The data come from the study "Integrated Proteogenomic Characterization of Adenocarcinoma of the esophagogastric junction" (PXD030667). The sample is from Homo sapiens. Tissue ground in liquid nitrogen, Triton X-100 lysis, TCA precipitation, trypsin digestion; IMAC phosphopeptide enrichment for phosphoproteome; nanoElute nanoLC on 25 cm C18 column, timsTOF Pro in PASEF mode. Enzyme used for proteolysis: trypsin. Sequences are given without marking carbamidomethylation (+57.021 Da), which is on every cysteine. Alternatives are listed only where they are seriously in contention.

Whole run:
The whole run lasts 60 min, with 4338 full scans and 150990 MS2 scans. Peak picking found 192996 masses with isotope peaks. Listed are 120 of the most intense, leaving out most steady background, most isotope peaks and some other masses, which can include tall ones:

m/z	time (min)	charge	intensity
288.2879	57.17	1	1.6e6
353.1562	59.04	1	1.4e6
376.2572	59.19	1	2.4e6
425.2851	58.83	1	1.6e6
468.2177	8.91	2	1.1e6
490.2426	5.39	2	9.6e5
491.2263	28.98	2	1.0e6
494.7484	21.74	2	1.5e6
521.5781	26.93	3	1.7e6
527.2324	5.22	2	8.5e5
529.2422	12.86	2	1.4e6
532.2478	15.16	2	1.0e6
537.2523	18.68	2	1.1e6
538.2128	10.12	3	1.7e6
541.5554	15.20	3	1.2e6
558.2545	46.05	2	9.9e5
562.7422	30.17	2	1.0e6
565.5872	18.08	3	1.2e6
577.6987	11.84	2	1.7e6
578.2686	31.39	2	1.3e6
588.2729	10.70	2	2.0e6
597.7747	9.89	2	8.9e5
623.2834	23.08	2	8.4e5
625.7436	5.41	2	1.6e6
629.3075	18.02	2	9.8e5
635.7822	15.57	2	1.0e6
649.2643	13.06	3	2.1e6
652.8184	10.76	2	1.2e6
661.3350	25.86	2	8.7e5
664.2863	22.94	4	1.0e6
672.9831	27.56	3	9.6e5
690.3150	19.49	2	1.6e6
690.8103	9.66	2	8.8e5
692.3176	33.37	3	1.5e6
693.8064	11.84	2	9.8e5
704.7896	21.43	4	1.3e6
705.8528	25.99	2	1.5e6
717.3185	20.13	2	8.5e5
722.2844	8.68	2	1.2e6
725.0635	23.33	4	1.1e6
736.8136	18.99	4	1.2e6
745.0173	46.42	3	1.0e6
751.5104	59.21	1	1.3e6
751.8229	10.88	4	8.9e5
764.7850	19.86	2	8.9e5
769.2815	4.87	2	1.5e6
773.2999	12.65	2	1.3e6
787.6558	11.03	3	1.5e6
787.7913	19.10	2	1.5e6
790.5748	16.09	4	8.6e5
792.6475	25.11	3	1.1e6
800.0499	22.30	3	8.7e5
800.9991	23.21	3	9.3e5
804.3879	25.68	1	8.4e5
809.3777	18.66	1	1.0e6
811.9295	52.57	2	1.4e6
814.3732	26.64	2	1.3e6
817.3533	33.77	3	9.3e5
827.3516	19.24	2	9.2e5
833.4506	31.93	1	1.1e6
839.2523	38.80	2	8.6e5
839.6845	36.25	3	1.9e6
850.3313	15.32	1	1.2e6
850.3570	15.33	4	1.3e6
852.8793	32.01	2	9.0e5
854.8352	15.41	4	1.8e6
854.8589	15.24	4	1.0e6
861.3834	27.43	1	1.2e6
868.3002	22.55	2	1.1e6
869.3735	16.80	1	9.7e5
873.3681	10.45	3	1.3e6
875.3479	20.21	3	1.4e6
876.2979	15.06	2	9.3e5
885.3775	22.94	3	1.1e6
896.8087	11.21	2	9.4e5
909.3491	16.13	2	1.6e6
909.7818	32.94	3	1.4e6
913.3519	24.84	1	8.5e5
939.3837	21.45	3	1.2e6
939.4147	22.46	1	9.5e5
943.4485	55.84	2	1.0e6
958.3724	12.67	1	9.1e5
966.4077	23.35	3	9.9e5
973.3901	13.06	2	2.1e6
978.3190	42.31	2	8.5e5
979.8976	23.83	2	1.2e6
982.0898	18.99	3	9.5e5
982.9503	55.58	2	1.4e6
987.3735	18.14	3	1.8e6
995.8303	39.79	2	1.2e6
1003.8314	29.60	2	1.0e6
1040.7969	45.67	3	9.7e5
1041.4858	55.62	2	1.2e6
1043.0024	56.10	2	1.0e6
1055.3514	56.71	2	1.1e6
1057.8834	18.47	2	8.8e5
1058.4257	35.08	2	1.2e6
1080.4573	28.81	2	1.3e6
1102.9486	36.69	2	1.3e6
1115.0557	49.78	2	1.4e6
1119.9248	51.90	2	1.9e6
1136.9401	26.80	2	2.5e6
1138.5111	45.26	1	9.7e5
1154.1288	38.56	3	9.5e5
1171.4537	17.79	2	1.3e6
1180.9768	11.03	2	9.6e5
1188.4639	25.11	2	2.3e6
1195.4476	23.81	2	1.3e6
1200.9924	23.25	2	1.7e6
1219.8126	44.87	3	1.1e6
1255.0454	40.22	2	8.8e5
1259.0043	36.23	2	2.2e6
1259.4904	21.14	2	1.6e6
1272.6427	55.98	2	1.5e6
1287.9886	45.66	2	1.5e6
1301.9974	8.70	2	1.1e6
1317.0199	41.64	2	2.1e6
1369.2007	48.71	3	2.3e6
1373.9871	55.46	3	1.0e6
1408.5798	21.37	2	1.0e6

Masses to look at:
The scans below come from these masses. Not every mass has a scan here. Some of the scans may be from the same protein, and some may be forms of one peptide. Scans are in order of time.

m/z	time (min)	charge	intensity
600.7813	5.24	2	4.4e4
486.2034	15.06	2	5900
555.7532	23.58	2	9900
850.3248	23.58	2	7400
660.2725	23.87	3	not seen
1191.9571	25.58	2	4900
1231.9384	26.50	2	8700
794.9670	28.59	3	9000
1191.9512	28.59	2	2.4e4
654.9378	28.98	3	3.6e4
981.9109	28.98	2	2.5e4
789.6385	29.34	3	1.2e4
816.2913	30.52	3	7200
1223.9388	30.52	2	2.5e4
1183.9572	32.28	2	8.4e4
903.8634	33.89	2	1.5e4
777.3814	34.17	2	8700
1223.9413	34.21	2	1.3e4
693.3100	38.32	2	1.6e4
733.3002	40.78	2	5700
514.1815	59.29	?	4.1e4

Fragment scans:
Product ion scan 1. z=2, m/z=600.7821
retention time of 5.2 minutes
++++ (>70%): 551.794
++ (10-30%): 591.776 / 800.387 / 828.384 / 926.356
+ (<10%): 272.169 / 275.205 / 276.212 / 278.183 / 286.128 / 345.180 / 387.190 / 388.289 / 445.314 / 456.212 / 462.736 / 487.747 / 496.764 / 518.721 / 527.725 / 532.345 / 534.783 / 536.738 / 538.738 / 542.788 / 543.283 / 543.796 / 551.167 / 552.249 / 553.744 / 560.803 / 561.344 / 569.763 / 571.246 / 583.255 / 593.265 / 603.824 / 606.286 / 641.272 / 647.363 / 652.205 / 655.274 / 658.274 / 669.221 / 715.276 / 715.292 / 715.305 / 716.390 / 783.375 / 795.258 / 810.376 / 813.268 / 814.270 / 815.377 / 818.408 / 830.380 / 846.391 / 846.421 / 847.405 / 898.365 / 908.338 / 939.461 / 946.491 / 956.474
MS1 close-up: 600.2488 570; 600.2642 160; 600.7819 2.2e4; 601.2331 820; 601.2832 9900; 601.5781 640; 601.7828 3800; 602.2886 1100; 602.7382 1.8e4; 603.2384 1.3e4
Identified fragments:
m/z 275.205: y2
m/z 388.289: y3
m/z 445.314: y4
m/z 532.345: y5
m/z 647.363: y6
m/z 387.190: b3
m/z 669.221: b5
m/z 813.268: b7
m/z 926.356: b8
m/z 527.725: b9^2
m/z 716.390: y7-98
m/z 946.491: y9-98
m/z 456.212: b4-98
m/z 571.246: b5-98
m/z 652.205: b5-17
m/z 286.128: b5-98^2
m/z 658.274: b6-98
m/z 715.305: b7-98
m/z 795.258: b7-18
m/z 828.384: b8-98
m/z 908.338: b8-18
m/z 956.474: b9-98
m/z 518.721: b9-18^2
m/z 898.365: a8
m/z 551.794: precursor-98^2
m/z 591.776: precursor-18^2
Suggested sequence: RTES[Phospho]DSGLKK [fairly high, 95%]
Source protein: A-kinase anchor protein 13 (AKAP13, Q12802)

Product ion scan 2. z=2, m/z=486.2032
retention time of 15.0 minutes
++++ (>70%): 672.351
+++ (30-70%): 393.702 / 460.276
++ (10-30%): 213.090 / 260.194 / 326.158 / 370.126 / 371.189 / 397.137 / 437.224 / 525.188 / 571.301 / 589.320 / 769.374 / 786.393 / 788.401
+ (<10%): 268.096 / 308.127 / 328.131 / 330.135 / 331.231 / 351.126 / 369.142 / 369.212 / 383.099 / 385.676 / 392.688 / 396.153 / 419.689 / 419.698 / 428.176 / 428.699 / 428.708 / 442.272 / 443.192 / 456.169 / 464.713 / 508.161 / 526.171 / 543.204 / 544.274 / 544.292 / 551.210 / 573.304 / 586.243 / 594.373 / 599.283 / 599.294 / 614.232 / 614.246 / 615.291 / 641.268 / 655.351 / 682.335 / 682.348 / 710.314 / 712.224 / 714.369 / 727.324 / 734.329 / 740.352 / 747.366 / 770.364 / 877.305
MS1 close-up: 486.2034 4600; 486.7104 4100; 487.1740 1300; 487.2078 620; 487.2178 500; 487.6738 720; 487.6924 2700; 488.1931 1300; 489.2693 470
Identified fragments:
m/z 260.194: y2
m/z 331.231: y3
m/z 460.276: y4
m/z 589.320: y5
m/z 383.099: b3
m/z 712.224: b6
m/z 442.272: y4-18
m/z 571.301: y5-18
m/z 672.351: y6-18
m/z 786.393: y7-18
m/z 393.702: y7-18^2
m/z 543.204: b5-98
m/z 614.246: b6-98
m/z 727.324: b7-98
m/z 437.224: precursor-98^2
Suggested sequence: S[Phospho]NTEEALK [low, 50%]; else SNT[Phospho]EEALK [low, 50%]
Source protein: A-kinase anchor protein 13 (AKAP13, Q12802)

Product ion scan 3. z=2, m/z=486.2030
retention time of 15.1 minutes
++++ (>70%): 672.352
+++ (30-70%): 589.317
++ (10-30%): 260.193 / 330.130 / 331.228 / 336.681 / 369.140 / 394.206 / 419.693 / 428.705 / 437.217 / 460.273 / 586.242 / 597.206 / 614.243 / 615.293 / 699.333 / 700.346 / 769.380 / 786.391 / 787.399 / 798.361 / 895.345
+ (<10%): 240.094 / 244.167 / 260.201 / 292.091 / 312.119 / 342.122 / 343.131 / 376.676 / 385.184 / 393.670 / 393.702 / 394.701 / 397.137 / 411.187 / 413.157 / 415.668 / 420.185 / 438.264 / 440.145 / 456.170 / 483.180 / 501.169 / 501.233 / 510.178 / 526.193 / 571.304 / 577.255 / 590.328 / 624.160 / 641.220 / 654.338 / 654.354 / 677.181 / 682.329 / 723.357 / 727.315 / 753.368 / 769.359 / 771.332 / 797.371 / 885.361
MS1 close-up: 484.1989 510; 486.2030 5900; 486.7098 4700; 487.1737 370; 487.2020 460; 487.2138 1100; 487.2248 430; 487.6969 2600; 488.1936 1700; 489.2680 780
Identified fragments:
m/z 260.193: y2
m/z 331.228: y3
m/z 460.273: y4
m/z 589.317: y5
m/z 571.304: y5-18
m/z 672.352: y6-98
m/z 336.681: y6-98^2
m/z 786.391: y7-98
m/z 393.702: y7-98^2
m/z 624.160: b5-17
m/z 614.243: b6-98
m/z 727.315: b7-98
m/z 437.217: precursor-98^2
m/z 312.119: internal-EEA-18
m/z 330.130: internal-EEA
Suggested sequence: SNT[Phospho]EEALK [medium, 80%]; else S[Phospho]NTEEALK [very low, 20%]
Source protein: A-kinase anchor protein 13 (AKAP13, Q12802)

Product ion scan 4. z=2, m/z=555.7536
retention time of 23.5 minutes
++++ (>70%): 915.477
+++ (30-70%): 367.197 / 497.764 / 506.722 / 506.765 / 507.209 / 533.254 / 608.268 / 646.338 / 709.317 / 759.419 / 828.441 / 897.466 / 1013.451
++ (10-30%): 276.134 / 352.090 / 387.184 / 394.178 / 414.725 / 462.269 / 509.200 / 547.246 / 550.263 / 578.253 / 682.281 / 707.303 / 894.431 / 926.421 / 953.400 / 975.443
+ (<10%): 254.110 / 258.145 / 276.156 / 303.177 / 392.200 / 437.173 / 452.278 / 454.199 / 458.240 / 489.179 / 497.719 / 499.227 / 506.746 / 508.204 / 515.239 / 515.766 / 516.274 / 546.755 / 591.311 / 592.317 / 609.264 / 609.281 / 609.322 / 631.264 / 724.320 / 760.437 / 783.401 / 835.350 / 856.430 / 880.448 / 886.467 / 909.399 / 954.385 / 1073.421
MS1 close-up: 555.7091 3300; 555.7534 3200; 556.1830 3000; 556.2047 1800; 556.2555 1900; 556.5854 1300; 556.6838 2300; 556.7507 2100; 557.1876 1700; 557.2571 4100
Identified fragments:
m/z 276.156: y2
m/z 533.254: y4
m/z 646.338: y5
m/z 759.419: y6
m/z 926.421: y7
m/z 1013.451: y8
m/z 352.090: b3
m/z 578.253: b5
m/z 707.303: b6
m/z 835.350: b7
m/z 258.145: y2-18
m/z 387.184: y3-17
m/z 515.239: y4-18
m/z 828.441: y7-98
m/z 909.399: y7-17
m/z 414.725: y7-98^2
m/z 915.477: y8-98
m/z 458.240: y8-98^2
m/z 254.110: b3-98
m/z 367.197: b4-98
m/z 609.322: b6-98
m/z 550.263: a5
m/z 506.765: precursor-98^2
m/z 546.755: precursor-18^2
m/z 547.246: precursor-17^2
Suggested sequence: PSS[Phospho]LIEQEK [high, 99%]
Source protein: A-kinase anchor protein 13 (AKAP13, Q12802)

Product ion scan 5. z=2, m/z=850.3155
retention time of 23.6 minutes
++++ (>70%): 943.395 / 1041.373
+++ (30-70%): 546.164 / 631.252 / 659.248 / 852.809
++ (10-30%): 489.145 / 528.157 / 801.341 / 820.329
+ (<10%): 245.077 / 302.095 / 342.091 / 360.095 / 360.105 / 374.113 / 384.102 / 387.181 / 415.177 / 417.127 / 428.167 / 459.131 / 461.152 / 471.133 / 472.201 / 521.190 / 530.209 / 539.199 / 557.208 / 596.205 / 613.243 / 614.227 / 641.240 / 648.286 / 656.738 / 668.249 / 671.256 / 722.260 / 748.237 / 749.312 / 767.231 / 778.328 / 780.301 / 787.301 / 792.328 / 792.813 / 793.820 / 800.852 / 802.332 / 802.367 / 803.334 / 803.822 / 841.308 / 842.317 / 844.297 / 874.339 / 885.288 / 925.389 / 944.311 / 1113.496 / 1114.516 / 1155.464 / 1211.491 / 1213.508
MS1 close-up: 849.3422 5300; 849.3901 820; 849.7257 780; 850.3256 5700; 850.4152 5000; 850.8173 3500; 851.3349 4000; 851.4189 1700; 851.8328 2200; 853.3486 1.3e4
Identified fragments:
m/z 648.286: y5
m/z 944.311: y7
m/z 1041.373: y8
m/z 521.190: y8^2
m/z 1211.491: y10
m/z 792.813: y13^2
m/z 245.077: b2
m/z 360.105: b3
m/z 489.145: b4
m/z 546.164: b5
m/z 659.248: b6
m/z 387.181: y3-18
m/z 631.252: y5-17
m/z 943.395: y8-98
m/z 472.201: y8-98^2
m/z 1113.496: y10-98
m/z 342.091: b3-18
m/z 471.133: b4-18
m/z 528.157: b5-18
m/z 641.240: b6-18
m/z 461.152: a4
m/z 801.341: precursor-98^2
m/z 841.308: precursor-18^2
m/z 302.095: internal-DEG
Suggested sequence: DEDEGIPS[Phospho]ENEEEK [high, 99%]
Source protein: A-kinase anchor protein 13 (AKAP13, Q12802)

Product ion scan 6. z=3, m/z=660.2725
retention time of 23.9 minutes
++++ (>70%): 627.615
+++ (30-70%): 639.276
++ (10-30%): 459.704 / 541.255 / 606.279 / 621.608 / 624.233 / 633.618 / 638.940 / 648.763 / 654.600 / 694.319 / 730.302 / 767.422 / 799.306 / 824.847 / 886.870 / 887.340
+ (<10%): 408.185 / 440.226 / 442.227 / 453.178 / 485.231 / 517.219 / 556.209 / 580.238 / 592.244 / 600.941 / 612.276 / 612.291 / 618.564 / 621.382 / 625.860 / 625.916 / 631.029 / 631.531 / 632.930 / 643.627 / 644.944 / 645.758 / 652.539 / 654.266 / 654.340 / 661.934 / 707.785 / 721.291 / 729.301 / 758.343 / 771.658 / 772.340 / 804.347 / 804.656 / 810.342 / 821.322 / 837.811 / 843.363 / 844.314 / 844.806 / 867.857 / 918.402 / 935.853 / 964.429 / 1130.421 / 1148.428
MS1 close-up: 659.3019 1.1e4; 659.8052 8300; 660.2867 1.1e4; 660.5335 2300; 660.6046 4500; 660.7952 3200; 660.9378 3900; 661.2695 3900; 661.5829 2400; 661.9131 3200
Identified fragments:
m/z 694.319: y6
m/z 918.402: y8
m/z 459.704: y8^2
m/z 517.219: y9^2
m/z 799.306: b7
m/z 1148.428: b10
m/z 837.811: b14^2
m/z 440.226: b4-98
m/z 1130.421: b10-18
m/z 867.857: b16-98^2
m/z 627.615: precursor-98^3
m/z 638.940: precursor-64^3
m/z 654.266: precursor-18^3
m/z 654.600: precursor-17^3
m/z 639.276: precursor-64^3 M+1
Suggested sequence: RAET[Phospho]FGGFDSHQM[Oxidation]NASK [high, 99%]
Source protein: A-kinase anchor protein 13 (AKAP13, Q12802)

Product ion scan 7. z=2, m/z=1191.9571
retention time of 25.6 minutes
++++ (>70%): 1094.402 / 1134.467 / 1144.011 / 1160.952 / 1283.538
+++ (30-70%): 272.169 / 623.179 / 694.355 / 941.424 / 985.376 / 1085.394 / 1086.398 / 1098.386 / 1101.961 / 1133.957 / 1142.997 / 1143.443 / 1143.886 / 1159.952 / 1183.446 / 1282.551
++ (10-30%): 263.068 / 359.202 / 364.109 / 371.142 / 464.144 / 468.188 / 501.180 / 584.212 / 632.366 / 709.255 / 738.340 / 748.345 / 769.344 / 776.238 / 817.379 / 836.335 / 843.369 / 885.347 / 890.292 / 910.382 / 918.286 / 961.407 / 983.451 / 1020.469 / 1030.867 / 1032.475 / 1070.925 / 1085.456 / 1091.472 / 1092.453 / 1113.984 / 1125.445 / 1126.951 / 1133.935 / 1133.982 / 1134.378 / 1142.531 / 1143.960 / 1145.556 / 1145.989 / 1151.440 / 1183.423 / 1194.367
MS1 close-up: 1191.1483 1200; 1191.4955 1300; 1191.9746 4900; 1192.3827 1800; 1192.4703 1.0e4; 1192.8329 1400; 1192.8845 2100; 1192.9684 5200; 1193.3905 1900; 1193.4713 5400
Identified fragments:
m/z 272.169: y2
m/z 359.202: y3
m/z 694.355: y6
m/z 941.424: y8
m/z 1282.551: y11
m/z 263.068: b2
m/z 623.179: b5
m/z 738.340: y13-17^2
m/z 1085.456: y19-98^2
m/z 1125.445: y19-18^2
m/z 890.292: b8-98
m/z 1159.952: precursor-64^2
m/z 1183.446: precursor-17^2
Suggested sequence: DM[Oxidation]AECST[Phospho]PLPEDCSPTHSPR [low, 50%]; else DM[Oxidation]AECS[Phospho]TPLPEDCSPTHSPR [low, 40%]
Source protein: A-kinase anchor protein 13 (AKAP13, Q12802)

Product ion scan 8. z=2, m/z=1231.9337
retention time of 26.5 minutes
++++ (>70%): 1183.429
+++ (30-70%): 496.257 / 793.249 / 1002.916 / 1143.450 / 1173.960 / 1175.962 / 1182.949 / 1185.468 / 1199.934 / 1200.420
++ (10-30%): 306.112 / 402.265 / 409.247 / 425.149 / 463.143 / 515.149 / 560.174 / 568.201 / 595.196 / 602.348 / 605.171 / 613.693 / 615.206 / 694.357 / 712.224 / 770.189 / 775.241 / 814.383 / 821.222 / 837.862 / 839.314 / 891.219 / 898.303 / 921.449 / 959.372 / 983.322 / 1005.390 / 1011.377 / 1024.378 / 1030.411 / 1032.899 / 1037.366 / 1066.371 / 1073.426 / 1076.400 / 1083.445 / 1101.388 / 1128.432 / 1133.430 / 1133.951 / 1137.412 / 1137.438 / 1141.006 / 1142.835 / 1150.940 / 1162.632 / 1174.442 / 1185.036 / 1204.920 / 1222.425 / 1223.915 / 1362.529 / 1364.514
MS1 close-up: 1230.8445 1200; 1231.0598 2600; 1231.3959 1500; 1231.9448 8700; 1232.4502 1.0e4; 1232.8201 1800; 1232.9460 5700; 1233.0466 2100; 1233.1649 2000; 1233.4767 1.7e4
Identified fragments:
m/z 496.257: y4
m/z 694.357: y6
m/z 1362.529: y11
m/z 1174.442: y19^2
m/z 463.143: b4
m/z 891.219: b7
m/z 605.171: b5-18
m/z 793.249: b7-98
m/z 306.112: a3
m/z 1182.949: precursor-98^2
m/z 1199.934: precursor-64^2
Suggested sequence: DM[Oxidation]AECS[Phospho]TPLPEDCS[Phospho]PTHSPR [low, 50%]; else DM[Oxidation]AECST[Phospho]PLPEDCS[Phospho]PTHSPR [very low, 35%]
Source protein: A-kinase anchor protein 13 (AKAP13, Q12802)

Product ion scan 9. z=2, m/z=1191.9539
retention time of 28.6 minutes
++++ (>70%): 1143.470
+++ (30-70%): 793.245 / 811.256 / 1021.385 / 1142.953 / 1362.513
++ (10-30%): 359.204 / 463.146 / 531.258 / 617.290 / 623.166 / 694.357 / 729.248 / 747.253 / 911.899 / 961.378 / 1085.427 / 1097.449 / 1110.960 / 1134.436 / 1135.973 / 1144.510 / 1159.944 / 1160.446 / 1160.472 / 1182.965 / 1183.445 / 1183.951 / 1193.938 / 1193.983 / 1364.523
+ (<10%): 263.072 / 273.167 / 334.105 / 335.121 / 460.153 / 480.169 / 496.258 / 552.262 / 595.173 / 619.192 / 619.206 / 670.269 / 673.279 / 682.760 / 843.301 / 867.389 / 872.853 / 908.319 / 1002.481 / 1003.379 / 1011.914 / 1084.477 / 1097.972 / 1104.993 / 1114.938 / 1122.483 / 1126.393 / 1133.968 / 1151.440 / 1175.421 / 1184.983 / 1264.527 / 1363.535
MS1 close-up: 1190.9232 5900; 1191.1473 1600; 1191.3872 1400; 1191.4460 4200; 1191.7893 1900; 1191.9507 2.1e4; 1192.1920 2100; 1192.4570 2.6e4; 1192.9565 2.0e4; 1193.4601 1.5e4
Identified fragments:
m/z 359.204: y3
m/z 496.258: y4
m/z 694.357: y6
m/z 1134.436: y19^2
m/z 263.072: b2
m/z 334.105: b3
m/z 463.146: b4
m/z 811.256: b7
m/z 908.319: b8
m/z 1021.385: b9
m/z 1362.513: b12
m/z 1264.527: y11-98
m/z 911.899: y16-98^2
m/z 793.245: b7-18
m/z 1003.379: b9-18
m/z 1142.953: precursor-98^2
m/z 1159.944: precursor-64^2
m/z 1182.965: precursor-18^2
m/z 1183.445: precursor-17^2
m/z 552.262: internal-PLPED
m/z 1160.446: precursor-64^2 M+1
m/z 1183.951: precursor-17^2 M+1
Suggested sequence: DM[Oxidation]AECSTPLPEDCS[Phospho]PTHSPR [high, 98%]
Source protein: A-kinase anchor protein 13 (AKAP13, Q12802)

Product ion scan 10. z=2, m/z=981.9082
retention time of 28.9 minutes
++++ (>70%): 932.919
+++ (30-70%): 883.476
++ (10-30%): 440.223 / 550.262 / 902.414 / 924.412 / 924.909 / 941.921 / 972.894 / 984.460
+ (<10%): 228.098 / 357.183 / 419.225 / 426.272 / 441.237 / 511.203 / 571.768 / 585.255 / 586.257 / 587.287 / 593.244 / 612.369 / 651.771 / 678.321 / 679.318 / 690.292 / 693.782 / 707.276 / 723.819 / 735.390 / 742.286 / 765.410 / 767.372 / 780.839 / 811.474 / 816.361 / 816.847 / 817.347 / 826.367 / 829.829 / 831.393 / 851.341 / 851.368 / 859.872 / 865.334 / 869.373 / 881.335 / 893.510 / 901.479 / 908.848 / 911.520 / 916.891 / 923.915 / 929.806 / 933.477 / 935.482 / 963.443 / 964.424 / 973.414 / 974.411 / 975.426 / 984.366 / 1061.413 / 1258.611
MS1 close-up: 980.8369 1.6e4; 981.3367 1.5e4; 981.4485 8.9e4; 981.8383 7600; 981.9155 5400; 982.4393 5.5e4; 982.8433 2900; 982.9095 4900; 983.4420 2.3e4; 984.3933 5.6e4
Against scan 6, the neutral mass is about 15.99 Da lighter. Shifted by that mass, divided by the ion's charge: that scan's b14^2 to 829.829, y6 to 678.321, y8 to 902.414.
Identified fragments:
m/z 419.225: y4
m/z 550.262: y5
m/z 678.321: y6
m/z 902.414: y8
m/z 357.183: b3
m/z 742.286: b6
m/z 1061.413: b9
m/z 707.276: b12^2
m/z 829.829: b14^2
m/z 865.334: b15^2
m/z 908.848: b16^2
m/z 440.223: b4-98
m/z 587.287: b5-98
m/z 963.443: b9-98
m/z 723.819: b13-98^2
m/z 780.839: b14-98^2
m/z 816.361: b15-98^2
m/z 859.872: b16-98^2
m/z 932.919: precursor-98^2
m/z 972.894: precursor-18^2
m/z 973.414: precursor-17^2
m/z 511.203: internal-HQMN
Suggested sequence: RAET[Phospho]FGGFDSHQMNASK [high, 99%]
Source protein: A-kinase anchor protein 13 (AKAP13, Q12802)

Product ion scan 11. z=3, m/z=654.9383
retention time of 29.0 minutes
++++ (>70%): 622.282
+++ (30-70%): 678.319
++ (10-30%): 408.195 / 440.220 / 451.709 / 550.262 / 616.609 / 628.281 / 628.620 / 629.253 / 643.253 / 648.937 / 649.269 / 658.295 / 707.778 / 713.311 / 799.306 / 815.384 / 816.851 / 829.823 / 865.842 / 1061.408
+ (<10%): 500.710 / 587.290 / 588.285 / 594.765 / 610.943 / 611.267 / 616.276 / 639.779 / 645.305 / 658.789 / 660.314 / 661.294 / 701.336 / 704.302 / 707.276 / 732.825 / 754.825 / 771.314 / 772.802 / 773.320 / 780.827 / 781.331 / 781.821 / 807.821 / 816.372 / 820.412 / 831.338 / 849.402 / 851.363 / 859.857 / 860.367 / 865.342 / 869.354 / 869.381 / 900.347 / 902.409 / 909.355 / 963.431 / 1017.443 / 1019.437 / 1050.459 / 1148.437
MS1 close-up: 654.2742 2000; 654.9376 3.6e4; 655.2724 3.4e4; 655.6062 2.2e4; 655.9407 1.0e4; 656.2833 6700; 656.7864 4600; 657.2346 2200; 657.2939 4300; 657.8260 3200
Same neutral mass as scan 10, at another charge and at about the same time. Recurring here: that scan's b9, b12^2, b14^2, b15^2, y5, y6 and y8.
Identified fragments:
m/z 550.262: y5
m/z 678.319: y6
m/z 815.384: y7
m/z 408.195: y7^2
m/z 902.409: y8
m/z 451.709: y8^2
m/z 1017.443: y9
m/z 611.267: y11^2
m/z 639.779: y12^2
m/z 713.311: y13^2
m/z 799.306: b7
m/z 1061.408: b9
m/z 1148.437: b10
m/z 643.253: b11^2
m/z 707.276: b12^2
m/z 772.802: b13^2
m/z 829.823: b14^2
m/z 865.342: b15^2
m/z 660.314: y6-18
m/z 661.294: y6-17
m/z 500.710: y9-17^2
m/z 704.302: y13-18^2
m/z 754.825: y14-98^2
m/z 440.220: b4-98
m/z 587.290: b5-98
m/z 701.336: b7-98
m/z 963.431: b9-98
m/z 1050.459: b10-98
m/z 658.295: b12-98^2
m/z 780.827: b14-98^2
m/z 859.857: b16-98^2
m/z 900.347: b16-17^2
m/z 771.314: a7
m/z 622.282: precursor-98^3
m/z 648.937: precursor-18^3
m/z 649.269: precursor-17^3
m/z 781.331: b14-98^2 M+1
m/z 865.842: b15^2 M+1
Suggested sequence: RAET[Phospho]FGGFDSHQMNASK [high, 99%]
Source protein: A-kinase anchor protein 13 (AKAP13, Q12802)

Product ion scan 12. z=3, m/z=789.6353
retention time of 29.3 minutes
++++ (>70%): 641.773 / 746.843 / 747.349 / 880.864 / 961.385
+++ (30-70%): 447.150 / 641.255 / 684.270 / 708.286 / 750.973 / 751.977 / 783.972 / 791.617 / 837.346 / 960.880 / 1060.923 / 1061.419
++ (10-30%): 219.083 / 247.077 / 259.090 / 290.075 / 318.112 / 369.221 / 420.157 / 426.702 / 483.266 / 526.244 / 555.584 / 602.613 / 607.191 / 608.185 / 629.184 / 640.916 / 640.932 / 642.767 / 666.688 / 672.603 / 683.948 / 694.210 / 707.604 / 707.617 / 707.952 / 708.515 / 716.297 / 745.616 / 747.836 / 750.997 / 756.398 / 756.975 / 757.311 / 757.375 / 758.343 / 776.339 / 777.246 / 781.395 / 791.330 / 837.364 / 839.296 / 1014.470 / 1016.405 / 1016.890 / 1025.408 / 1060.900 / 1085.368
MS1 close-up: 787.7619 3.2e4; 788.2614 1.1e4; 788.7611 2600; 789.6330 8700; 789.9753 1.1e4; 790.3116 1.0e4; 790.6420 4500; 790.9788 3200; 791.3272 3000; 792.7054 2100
Identified fragments:
m/z 781.395: y7
m/z 641.773: y11^2
m/z 746.843: y13^2
m/z 837.346: y14^2
m/z 880.864: y15^2
m/z 960.880: y16^2
m/z 1025.408: y17^2
m/z 1060.923: y18^2
m/z 707.617: y18^3
m/z 247.077: b2
m/z 318.112: b3
m/z 447.150: b4
m/z 607.191: b5
m/z 694.210: b6
m/z 1085.368: b9
m/z 1016.405: y17-18^2
m/z 1016.890: y17-17^2
m/z 777.246: b7-98
m/z 219.083: a2
m/z 756.975: precursor-98^3
m/z 783.972: precursor-17^3
m/z 707.952: y18^3 M+1
m/z 708.286: y18^3 M+2
m/z 747.349: y13^2 M+1
m/z 757.311: precursor-98^3 M+1
m/z 961.385: y16^2 M+1
m/z 1061.419: y18^2 M+1
Suggested sequence: DMAECST[Phospho]PLPEDCSPTHSPR [fairly high, 85%]
Source protein: A-kinase anchor protein 13 (AKAP13, Q12802)

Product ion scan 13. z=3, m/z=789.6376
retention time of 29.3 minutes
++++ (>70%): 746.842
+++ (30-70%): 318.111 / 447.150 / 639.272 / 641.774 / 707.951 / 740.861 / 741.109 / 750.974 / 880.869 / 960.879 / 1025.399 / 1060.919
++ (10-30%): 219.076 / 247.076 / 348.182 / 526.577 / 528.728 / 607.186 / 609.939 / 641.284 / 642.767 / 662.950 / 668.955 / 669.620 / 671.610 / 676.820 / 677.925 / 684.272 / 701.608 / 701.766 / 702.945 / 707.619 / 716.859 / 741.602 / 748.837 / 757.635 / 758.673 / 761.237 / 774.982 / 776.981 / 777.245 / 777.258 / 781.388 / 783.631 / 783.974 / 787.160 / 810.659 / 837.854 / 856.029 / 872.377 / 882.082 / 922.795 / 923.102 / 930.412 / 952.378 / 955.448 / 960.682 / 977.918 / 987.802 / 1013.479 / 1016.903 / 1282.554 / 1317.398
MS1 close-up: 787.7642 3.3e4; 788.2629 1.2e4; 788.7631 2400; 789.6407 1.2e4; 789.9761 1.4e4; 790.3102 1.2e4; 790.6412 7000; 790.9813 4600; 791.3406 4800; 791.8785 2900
Same precursor as scan 12 and at about the same time. Shared peaks include that scan's y7, y11^2, y13^2, y15^2, y16^2, y17^2, y18^2 and y18^3.
Identified fragments:
m/z 781.388: y7
m/z 528.728: y9^2
m/z 1282.554: y11
m/z 641.774: y11^2
m/z 746.842: y13^2
m/z 880.869: y15^2
m/z 960.879: y16^2
m/z 1025.399: y17^2
m/z 1060.919: y18^2
m/z 707.619: y18^3
m/z 247.076: b2
m/z 318.111: b3
m/z 447.150: b4
m/z 607.186: b5
m/z 952.378: y16-17^2
m/z 777.258: b7-98
m/z 219.076: a2
m/z 783.631: precursor-18^3
m/z 707.951: y18^3 M+1
Suggested sequence: DMAECST[Phospho]PLPEDCSPTHSPR [medium, 70%]; else DMAECS[Phospho]TPLPEDCSPTHSPR [very low, 15%]
Source protein: A-kinase anchor protein 13 (AKAP13, Q12802)

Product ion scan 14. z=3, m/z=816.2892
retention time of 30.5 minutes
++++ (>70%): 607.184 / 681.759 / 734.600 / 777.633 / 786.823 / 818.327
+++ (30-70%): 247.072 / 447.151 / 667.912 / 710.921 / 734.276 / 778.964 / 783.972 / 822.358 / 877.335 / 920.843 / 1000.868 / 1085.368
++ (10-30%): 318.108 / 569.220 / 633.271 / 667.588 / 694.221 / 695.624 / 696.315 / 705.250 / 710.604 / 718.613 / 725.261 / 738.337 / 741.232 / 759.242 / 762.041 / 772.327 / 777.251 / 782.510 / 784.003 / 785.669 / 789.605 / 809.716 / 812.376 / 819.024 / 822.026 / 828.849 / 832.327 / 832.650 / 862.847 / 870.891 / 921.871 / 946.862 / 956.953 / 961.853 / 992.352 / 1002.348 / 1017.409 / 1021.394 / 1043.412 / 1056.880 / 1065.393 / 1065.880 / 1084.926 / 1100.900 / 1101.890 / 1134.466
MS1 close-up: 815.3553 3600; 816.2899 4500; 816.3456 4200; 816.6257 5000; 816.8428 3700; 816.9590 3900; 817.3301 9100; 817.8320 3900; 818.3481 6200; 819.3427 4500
Identified fragments:
m/z 1021.394: y8
m/z 681.759: y11^2
m/z 786.823: y13^2
m/z 877.335: y14^2
m/z 920.843: y15^2
m/z 1000.868: y16^2
m/z 1065.393: y17^2
m/z 1100.900: y18^2
m/z 734.276: y18^3
m/z 247.072: b2
m/z 318.108: b3
m/z 447.151: b4
m/z 607.184: b5
m/z 694.221: b6
m/z 1085.368: b9
m/z 992.352: y16-17^2
m/z 1056.880: y17-17^2
m/z 777.251: b7-98
Suggested sequence: DMAECST[Phospho]PLPEDCSPTHS[Phospho]PR [low, 40%]; else DMAECST[Phospho]PLPEDCS[Phospho]PTHSPR [low, 40%]; else DMAECST[Phospho]PLPEDCSPT[Phospho]HSPR [very low, 5%]
Source protein: A-kinase anchor protein 13 (AKAP13, Q12802)

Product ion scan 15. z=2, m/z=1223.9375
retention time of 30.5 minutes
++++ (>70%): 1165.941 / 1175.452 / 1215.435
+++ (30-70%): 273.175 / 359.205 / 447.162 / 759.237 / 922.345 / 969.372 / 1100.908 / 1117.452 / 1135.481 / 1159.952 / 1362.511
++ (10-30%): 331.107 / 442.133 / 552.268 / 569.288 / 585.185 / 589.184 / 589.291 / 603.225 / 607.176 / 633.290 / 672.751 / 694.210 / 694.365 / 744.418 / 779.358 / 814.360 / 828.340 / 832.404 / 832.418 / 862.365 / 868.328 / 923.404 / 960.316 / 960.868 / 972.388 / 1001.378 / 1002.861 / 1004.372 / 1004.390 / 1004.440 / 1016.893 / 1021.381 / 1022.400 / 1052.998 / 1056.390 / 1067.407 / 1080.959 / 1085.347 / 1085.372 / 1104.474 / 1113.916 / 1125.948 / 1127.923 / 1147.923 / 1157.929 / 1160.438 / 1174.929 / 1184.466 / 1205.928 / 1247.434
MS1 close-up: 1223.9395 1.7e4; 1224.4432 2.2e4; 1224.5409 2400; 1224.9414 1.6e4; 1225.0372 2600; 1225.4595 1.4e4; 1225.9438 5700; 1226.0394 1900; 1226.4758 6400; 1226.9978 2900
Compared with scan 12, the neutral mass is about 79.98 Da heavier. Recurring here: scan 12's b6 and b9. Moved by the same mass, divided by the ion's charge: scan 12's y18^2 to 1100.908.
Identified fragments:
m/z 359.205: y3
m/z 694.365: y6
m/z 1021.381: y8
m/z 1362.511: y11
m/z 1100.908: y18^2
m/z 447.162: b4
m/z 607.176: b5
m/z 694.210: b6
m/z 1085.372: b9
m/z 923.404: y8-98
m/z 1004.372: y8-17
m/z 1247.434: y10-18
m/z 672.751: y11-18^2
m/z 828.340: y14-98^2
m/z 868.328: y14-18^2
m/z 1056.390: y17-18^2
m/z 1117.452: y19-98^2
m/z 1157.929: y19-17^2
m/z 589.184: b5-18
m/z 1215.435: precursor-17^2
m/z 552.268: internal-PLPED
Suggested sequence: DMAECST[Phospho]PLPEDCS[Phospho]PTHSPR [low, 60%]; else DMAECS[Phospho]TPLPEDCS[Phospho]PTHSPR [very low, 30%]
Source protein: A-kinase anchor protein 13 (AKAP13, Q12802)

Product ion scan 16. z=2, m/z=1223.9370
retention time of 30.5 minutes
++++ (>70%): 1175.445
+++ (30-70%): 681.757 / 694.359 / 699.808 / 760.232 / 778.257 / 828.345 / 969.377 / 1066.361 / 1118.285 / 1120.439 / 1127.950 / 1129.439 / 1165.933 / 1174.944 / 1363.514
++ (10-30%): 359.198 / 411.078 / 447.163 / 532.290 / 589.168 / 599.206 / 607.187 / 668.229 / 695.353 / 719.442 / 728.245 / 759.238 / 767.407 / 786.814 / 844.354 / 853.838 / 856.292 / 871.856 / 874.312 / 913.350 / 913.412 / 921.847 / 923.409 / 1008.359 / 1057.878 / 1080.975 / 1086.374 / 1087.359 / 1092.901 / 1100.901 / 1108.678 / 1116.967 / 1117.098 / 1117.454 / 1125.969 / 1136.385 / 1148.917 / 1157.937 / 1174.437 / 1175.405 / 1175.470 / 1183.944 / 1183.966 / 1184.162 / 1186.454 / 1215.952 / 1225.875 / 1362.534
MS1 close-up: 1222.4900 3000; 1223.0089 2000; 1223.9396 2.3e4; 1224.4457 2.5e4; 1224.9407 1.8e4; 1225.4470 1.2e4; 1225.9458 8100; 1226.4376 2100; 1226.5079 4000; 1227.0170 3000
Relative to scan 12, this peptide measures about 79.98 Da heavier. The peaks in common include scan 12's b5. Moved by the same mass, divided by the ion's charge: scan 12's y11^2 to 681.757, y13^2 to 786.814, y18^2 to 1100.901.
Identified fragments:
m/z 359.198: y3
m/z 694.359: y6
m/z 1362.534: y11
m/z 681.757: y11^2
m/z 786.814: y13^2
m/z 1100.901: y18^2
m/z 447.163: b4
m/z 607.187: b5
m/z 923.409: y8-98
m/z 828.345: y14-98^2
m/z 871.856: y15-98^2
m/z 1117.454: y19-98^2
m/z 1157.937: y19-17^2
m/z 589.168: b5-18
m/z 874.312: b8-98
m/z 1174.944: precursor-98^2
m/z 1175.445: precursor-98^2 M+1
Suggested sequence: DMAECST[Phospho]PLPEDCS[Phospho]PTHSPR [fairly high, 85%]; else DMAECS[Phospho]TPLPEDCS[Phospho]PTHSPR [very low, 10%]
Source protein: A-kinase anchor protein 13 (AKAP13, Q12802)

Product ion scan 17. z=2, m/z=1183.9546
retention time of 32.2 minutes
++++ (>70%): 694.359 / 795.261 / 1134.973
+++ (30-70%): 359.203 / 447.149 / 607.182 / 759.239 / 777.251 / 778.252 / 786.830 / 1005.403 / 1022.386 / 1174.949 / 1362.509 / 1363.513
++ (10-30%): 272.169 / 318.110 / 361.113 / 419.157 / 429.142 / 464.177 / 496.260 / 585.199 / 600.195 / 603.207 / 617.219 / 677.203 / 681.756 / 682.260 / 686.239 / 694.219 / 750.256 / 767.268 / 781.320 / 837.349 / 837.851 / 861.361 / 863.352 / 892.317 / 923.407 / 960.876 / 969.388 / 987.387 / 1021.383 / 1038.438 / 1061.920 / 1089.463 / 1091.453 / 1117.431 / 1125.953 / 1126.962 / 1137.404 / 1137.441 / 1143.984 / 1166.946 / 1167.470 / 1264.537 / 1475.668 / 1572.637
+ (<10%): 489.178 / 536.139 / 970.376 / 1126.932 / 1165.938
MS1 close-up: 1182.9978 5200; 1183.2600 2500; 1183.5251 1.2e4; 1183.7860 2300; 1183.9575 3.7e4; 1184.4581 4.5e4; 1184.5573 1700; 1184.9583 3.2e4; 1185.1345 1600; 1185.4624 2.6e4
Same neutral mass as scan 12, in a different charge state, but 3 min later. A modification may sit on another residue here, which would move the fragments between the two sites. Shared peaks include scan 12's b3, b4, b5, b6, y14^2 and y16^2.
Identified fragments:
m/z 272.169: y2
m/z 359.203: y3
m/z 496.260: y4
m/z 694.359: y6
m/z 861.361: y7
m/z 1021.383: y8
m/z 1362.509: y11
m/z 681.756: y11^2
m/z 1572.637: y13
m/z 786.830: y13^2
m/z 837.349: y14^2
m/z 960.876: y16^2
m/z 318.110: b3
m/z 447.149: b4
m/z 607.182: b5
m/z 694.219: b6
m/z 795.261: b7
m/z 892.317: b8
m/z 1005.403: b9
m/z 923.407: y8-98
m/z 1038.438: y9-98
m/z 1167.470: y10-98
m/z 1264.537: y11-98
m/z 1117.431: y19-18^2
m/z 429.142: b4-18
m/z 777.251: b7-18
m/z 987.387: b9-18
m/z 419.157: a4
m/z 767.268: a7
m/z 1134.973: precursor-98^2
m/z 1174.949: precursor-18^2
m/z 361.113: internal-AEC
m/z 682.260: y11^2 M+1
m/z 837.851: y14^2 M+1
m/z 1363.513: y11 M+1
Suggested sequence: DMAECSTPLPEDCS[Phospho]PTHSPR [high, 99%]
Source protein: A-kinase anchor protein 13 (AKAP13, Q12802)

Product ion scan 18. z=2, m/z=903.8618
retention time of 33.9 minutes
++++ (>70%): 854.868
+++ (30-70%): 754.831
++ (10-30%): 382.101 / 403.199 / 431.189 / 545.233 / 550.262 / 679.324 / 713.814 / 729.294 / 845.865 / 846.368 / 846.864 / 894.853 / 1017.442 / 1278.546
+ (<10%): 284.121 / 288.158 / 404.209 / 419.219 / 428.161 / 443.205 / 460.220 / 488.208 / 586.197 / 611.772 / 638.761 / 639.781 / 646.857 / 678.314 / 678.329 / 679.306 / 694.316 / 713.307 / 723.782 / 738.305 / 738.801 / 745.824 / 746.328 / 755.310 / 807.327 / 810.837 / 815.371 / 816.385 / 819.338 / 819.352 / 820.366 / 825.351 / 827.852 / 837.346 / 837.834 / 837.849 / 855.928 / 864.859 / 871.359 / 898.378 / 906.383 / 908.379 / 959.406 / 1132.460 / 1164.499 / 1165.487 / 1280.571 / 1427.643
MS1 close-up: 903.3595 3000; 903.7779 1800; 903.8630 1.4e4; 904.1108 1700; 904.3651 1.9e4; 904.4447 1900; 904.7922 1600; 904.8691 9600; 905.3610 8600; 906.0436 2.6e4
Relative to scan 11, this peptide measures about 156.08 Da lighter. The peaks in common include that scan's y5, y6, y7, y9, y12^2 and y13^2.
Identified fragments:
m/z 419.219: y4
m/z 550.262: y5
m/z 678.329: y6
m/z 815.371: y7
m/z 1017.442: y9
m/z 1164.499: y10
m/z 1278.546: y12
m/z 639.781: y12^2
m/z 713.307: y13^2
m/z 382.101: b3
m/z 586.197: b5
m/z 288.158: y3-17
m/z 443.205: y8-17^2
m/z 754.831: y14-98^2
m/z 819.352: y15-98^2
m/z 284.121: b3-98
m/z 431.189: b4-98
m/z 488.208: b5-98
m/z 545.233: b6-98
m/z 807.327: b8-98
m/z 738.305: b14-98^2
m/z 854.868: precursor-98^2
m/z 894.853: precursor-18^2
m/z 738.801: b14-98^2 M+1
Suggested sequence: AET[Phospho]FGGFDSHQMNASK [high, 99%]
Source protein: A-kinase anchor protein 13 (AKAP13, Q12802)

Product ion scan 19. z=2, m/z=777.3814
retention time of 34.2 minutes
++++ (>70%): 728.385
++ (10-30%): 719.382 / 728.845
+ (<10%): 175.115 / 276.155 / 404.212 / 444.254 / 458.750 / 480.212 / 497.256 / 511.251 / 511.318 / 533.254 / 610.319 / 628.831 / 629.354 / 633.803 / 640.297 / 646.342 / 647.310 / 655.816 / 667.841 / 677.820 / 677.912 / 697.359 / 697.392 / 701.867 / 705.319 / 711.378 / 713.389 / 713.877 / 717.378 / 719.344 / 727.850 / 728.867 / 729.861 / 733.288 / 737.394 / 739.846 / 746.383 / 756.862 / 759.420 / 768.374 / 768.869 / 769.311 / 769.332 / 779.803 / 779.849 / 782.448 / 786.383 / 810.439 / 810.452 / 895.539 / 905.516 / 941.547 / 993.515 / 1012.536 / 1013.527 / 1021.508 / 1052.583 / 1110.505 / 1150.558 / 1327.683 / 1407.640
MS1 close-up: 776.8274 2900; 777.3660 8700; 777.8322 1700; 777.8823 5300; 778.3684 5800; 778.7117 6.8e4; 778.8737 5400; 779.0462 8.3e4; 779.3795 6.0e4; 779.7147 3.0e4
Compared with scan 4, the neutral mass is about 443.26 Da heavier. The peaks in common include that scan's y2, y4, y5 and y6. Shifted by that mass: scan 4's b5 to 1021.508 (b9 here), b6 to 1150.558 (b10 here).
Identified fragments:
m/z 276.155: y2
m/z 404.212: y3
m/z 533.254: y4
m/z 646.342: y5
m/z 759.420: y6
m/z 1110.505: y9
m/z 633.803: y10^2
m/z 444.254: b4
m/z 1021.508: b9
m/z 511.251: b9^2
m/z 1150.558: b10
m/z 1407.640: b12
m/z 1012.536: y9-98
m/z 610.319: b6-18
m/z 697.359: b7-98
m/z 810.452: b8-98
m/z 1052.583: b10-98
m/z 728.385: precursor-98^2
m/z 768.374: precursor-18^2
m/z 768.869: precursor-17^2
Suggested sequence: SLSRPSS[Phospho]LIEQEK [low, 50%]; else SLSRPS[Phospho]SLIEQEK [low, 45%]
Source protein: A-kinase anchor protein 13 (AKAP13, Q12802)

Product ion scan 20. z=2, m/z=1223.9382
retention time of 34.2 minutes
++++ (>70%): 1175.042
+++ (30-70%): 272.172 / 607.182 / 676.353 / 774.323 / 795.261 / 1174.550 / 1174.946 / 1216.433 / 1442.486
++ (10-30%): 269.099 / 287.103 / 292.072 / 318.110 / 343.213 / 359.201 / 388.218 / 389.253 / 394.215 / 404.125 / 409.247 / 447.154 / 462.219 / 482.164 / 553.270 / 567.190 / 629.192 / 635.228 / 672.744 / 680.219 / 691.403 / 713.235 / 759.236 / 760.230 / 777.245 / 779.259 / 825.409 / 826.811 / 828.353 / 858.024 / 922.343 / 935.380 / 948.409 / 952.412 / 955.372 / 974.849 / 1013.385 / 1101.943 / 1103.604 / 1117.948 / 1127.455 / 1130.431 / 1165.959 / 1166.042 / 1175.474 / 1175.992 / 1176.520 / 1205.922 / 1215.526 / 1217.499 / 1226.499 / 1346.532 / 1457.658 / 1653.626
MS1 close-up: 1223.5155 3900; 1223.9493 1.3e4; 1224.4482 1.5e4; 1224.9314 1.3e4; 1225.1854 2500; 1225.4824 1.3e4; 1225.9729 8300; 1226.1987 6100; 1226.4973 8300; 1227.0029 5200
Against scan 17, the neutral mass is about 79.97 Da heavier. The peaks in common include that scan's b3, b4, b5, b7 and y2. Moved by the same mass, divided by the ion's charge: scan 17's y6 to 774.323, y11 to 1442.486, y13^2 to 826.811.
Identified fragments:
m/z 272.172: y2
m/z 774.323: y6
m/z 1442.486: y11
m/z 826.811: y13^2
m/z 318.110: b3
m/z 447.154: b4
m/z 607.182: b5
m/z 795.261: b7
m/z 1346.532: b12
m/z 676.353: y6-98
m/z 672.744: y11-98^2
m/z 713.235: y11-17^2
m/z 828.353: y14-98^2
m/z 777.245: b7-18
m/z 1174.946: precursor-98^2
m/z 409.247: internal-TPLP
Suggested sequence: DMAECSTPLPEDCS[Phospho]PTHS[Phospho]PR [medium, 70%]; else DMAECSTPLPEDCS[Phospho]PT[Phospho]HSPR [very low, 20%]
Source protein: A-kinase anchor protein 13 (AKAP13, Q12802)

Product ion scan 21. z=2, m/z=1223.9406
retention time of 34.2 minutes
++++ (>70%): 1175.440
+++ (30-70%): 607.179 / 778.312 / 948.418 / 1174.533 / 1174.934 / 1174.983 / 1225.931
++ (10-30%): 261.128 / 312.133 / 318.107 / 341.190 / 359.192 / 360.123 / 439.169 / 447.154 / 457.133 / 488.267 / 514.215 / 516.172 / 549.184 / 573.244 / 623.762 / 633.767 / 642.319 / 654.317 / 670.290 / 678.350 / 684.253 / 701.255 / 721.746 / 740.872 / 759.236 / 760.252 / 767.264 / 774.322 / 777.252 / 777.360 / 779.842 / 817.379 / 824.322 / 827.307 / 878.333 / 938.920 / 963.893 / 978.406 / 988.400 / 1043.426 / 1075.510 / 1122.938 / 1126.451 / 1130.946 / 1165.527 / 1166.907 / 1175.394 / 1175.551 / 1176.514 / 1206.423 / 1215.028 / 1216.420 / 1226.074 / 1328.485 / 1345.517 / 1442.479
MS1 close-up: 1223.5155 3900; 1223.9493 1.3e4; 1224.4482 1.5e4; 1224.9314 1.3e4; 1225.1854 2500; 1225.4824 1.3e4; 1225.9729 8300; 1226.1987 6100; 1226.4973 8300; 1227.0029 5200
Against scan 17, this peptide measures about 79.97 Da heavier. Shared peaks include that scan's b3, b4 and b5. Moved by the same mass, divided by the ion's charge: scan 17's y3 to 439.169, y6 to 774.322, y11 to 1442.479, y11^2 to 721.746.
Identified fragments:
m/z 439.169: y3
m/z 774.322: y6
m/z 1442.479: y11
m/z 721.746: y11^2
m/z 318.107: b3
m/z 447.154: b4
m/z 607.179: b5
m/z 341.190: y3-98
m/z 777.252: b7-18
m/z 1174.934: precursor-98^2
m/z 1175.440: precursor-98^2 M+1
Suggested sequence: DMAECSTPLPEDCS[Phospho]PTHS[Phospho]PR [fairly high, 85%]
Source protein: A-kinase anchor protein 13 (AKAP13, Q12802)

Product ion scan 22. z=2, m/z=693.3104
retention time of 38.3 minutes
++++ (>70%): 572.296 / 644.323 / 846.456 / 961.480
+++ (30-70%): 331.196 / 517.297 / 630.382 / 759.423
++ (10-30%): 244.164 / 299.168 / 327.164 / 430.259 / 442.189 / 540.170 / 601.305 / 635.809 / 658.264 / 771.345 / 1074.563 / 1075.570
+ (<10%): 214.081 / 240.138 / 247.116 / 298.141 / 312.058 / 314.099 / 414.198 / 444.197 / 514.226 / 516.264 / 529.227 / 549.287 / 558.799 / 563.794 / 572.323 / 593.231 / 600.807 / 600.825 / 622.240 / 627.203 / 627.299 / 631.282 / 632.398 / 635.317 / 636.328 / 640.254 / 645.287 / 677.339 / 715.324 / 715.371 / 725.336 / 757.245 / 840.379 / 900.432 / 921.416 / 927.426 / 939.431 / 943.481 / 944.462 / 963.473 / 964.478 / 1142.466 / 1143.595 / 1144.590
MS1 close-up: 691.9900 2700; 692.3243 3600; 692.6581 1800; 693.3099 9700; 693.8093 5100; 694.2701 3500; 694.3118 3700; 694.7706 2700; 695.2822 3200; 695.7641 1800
Identified fragments:
m/z 244.164: y2
m/z 331.196: y3
m/z 430.259: y4
m/z 517.297: y5
m/z 630.382: y6
m/z 759.423: y7
m/z 846.456: y8
m/z 961.480: y9
m/z 1074.563: y10
m/z 312.058: b3
m/z 540.170: b5
m/z 627.203: b6
m/z 1142.466: b11
m/z 943.481: y9-18
m/z 944.462: y9-17
m/z 1143.595: y11-98
m/z 572.296: y11-98^2
m/z 600.807: y12-98^2
m/z 214.081: b3-98
m/z 327.164: b4-98
m/z 442.189: b5-98
m/z 529.227: b6-98
m/z 658.264: b7-98
m/z 771.345: b8-98
m/z 644.323: precursor-98^2
m/z 601.305: y12-98^2 M+1
m/z 1075.570: y10 M+1
m/z 1144.590: y11-98 M+1
Suggested sequence: SGS[Phospho]LDSELSVSPK [fairly high, 95%]
Source protein: A-kinase anchor protein 13 (AKAP13, Q12802)

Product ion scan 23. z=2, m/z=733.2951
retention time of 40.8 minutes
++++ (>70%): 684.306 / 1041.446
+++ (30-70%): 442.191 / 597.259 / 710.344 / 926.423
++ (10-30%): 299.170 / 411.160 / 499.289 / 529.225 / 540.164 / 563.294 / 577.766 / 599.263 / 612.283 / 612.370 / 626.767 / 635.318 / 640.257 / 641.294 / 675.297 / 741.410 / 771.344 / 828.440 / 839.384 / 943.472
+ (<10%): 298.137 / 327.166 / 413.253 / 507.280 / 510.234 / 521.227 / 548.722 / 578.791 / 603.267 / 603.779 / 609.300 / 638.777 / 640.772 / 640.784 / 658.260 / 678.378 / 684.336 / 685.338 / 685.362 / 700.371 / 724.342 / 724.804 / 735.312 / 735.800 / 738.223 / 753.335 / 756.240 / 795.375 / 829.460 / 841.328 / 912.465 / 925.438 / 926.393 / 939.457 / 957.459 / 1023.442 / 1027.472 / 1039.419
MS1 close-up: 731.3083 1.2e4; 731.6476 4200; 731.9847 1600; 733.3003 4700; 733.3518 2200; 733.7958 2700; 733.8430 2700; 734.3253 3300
Relative to scan 22, this peptide measures about 79.97 Da heavier. The peaks in common include that scan's b5. Shifted by that mass: that scan's y3 to 411.160, y4 to 510.234, y5 to 597.259, y6 to 710.344, y7 to 839.384.
Identified fragments:
m/z 411.160: y3
m/z 510.234: y4
m/z 597.259: y5
m/z 710.344: y6
m/z 839.384: y7
m/z 926.423: y8
m/z 1041.446: y9
m/z 521.227: y9^2
m/z 577.766: y10^2
m/z 540.164: b5
m/z 756.240: b7
m/z 499.289: y5-98
m/z 612.370: y6-98
m/z 741.410: y7-98
m/z 828.440: y8-98
m/z 943.472: y9-98
m/z 1023.442: y9-18
m/z 612.283: y11-98^2
m/z 640.784: y12-98^2
m/z 327.166: b4-98
m/z 442.191: b5-98
m/z 529.225: b6-98
m/z 658.260: b7-98
m/z 738.223: b7-18
m/z 771.344: b8-98
m/z 957.459: b10-98
m/z 684.306: precursor-98^2
Suggested sequence: SGS[Phospho]LDSELSVS[Phospho]PK [fairly high, 85%]; else S[Phospho]GSLDSELSVS[Phospho]PK [very low, 10%]
Source protein: A-kinase anchor protein 13 (AKAP13, Q12802)

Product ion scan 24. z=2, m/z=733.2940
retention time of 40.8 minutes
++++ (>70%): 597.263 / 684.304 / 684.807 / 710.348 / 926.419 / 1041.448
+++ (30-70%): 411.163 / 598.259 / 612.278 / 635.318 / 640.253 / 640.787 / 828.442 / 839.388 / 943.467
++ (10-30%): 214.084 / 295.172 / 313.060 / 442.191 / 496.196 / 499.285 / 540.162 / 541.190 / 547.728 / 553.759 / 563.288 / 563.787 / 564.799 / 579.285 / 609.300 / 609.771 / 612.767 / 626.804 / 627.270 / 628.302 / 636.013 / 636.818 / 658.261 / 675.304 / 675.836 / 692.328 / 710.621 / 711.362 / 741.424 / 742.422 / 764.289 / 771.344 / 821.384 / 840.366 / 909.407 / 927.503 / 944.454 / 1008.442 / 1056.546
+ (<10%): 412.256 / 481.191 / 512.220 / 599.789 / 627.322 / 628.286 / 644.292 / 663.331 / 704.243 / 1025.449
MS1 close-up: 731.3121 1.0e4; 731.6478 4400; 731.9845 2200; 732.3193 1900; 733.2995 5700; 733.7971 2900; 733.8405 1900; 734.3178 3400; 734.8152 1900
Same precursor as scan 23 and at about the same time. Shared peaks include scan 23's y3, y5, y6, y7, y8 and y9.
Identified fragments:
m/z 411.163: y3
m/z 597.263: y5
m/z 710.348: y6
m/z 839.388: y7
m/z 926.419: y8
m/z 1041.448: y9
m/z 412.256: y4-98
m/z 499.285: y5-98
m/z 821.384: y7-18
m/z 828.442: y8-98
m/z 943.467: y9-98
m/z 512.220: y9-18^2
m/z 1056.546: y10-98
m/z 612.278: y11-98^2
m/z 640.787: y12-98^2
m/z 214.084: b3-98
m/z 442.191: b5-98
m/z 658.261: b7-98
m/z 771.344: b8-98
m/z 684.304: precursor-98^2
m/z 684.807: precursor-98^2 M+1
Suggested sequence: SGS[Phospho]LDSELSVS[Phospho]PK [fairly high, 95%]
Source protein: A-kinase anchor protein 13 (AKAP13, Q12802)

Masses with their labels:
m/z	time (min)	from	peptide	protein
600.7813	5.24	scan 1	RTES[Phospho]DSGLKK	AKAP13
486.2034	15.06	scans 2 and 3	SNT[Phospho]EEALK (site uncertain)	AKAP13
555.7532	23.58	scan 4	PSS[Phospho]LIEQEK	AKAP13
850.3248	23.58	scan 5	DEDEGIPS[Phospho]ENEEEK	AKAP13
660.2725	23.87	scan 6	RAET[Phospho]FGGFDSHQM[Oxidation]NASK	AKAP13
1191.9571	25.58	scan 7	DM[Oxidation]AECST[Phospho]PLPEDCSPTHSPR (site uncertain)	AKAP13
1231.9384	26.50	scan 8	DM[Oxidation]AECS[Phospho]TPLPEDCS[Phospho]PTHSPR (site uncertain)	AKAP13
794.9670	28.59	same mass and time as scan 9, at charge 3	DM[Oxidation]AECSTPLPEDCS[Phospho]PTHSPR	AKAP13
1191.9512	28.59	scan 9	DM[Oxidation]AECSTPLPEDCS[Phospho]PTHSPR	AKAP13
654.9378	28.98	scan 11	RAET[Phospho]FGGFDSHQMNASK	AKAP13
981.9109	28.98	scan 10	RAET[Phospho]FGGFDSHQMNASK	AKAP13
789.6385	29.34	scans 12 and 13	DMAECST[Phospho]PLPEDCSPTHSPR	AKAP13
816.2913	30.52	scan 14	DMAECST[Phospho]PLPEDCSPTHS[Phospho]PR (site uncertain)	AKAP13
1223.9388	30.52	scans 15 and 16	DMAECST[Phospho]PLPEDCS[Phospho]PTHSPR (site uncertain)	AKAP13
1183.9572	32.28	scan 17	DMAECSTPLPEDCS[Phospho]PTHSPR	AKAP13
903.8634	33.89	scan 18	AET[Phospho]FGGFDSHQMNASK	AKAP13
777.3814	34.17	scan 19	SLSRPSS[Phospho]LIEQEK (site uncertain)	AKAP13
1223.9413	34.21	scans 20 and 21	DMAECSTPLPEDCS[Phospho]PTHS[Phospho]PR	AKAP13
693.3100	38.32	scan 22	SGS[Phospho]LDSELSVSPK	AKAP13
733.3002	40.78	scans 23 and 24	SGS[Phospho]LDSELSVS[Phospho]PK	AKAP13
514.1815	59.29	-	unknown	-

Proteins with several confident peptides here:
- Scans 1, 2, 3, 4, 5, 6, 7, 8, 9, 10, 11, 12, 13, 14, 15, 16, 17, 18, 19, 20, 21, 22, 23 and 24: 9 peptides of A-kinase anchor protein 13 (AKAP13, Q12802). These scans cover residues 2338-2351, 2385-2404, 2409-2416, 2464-2480, 2495-2504, 2561-2573 and 2718-2730 of its 2813 residues.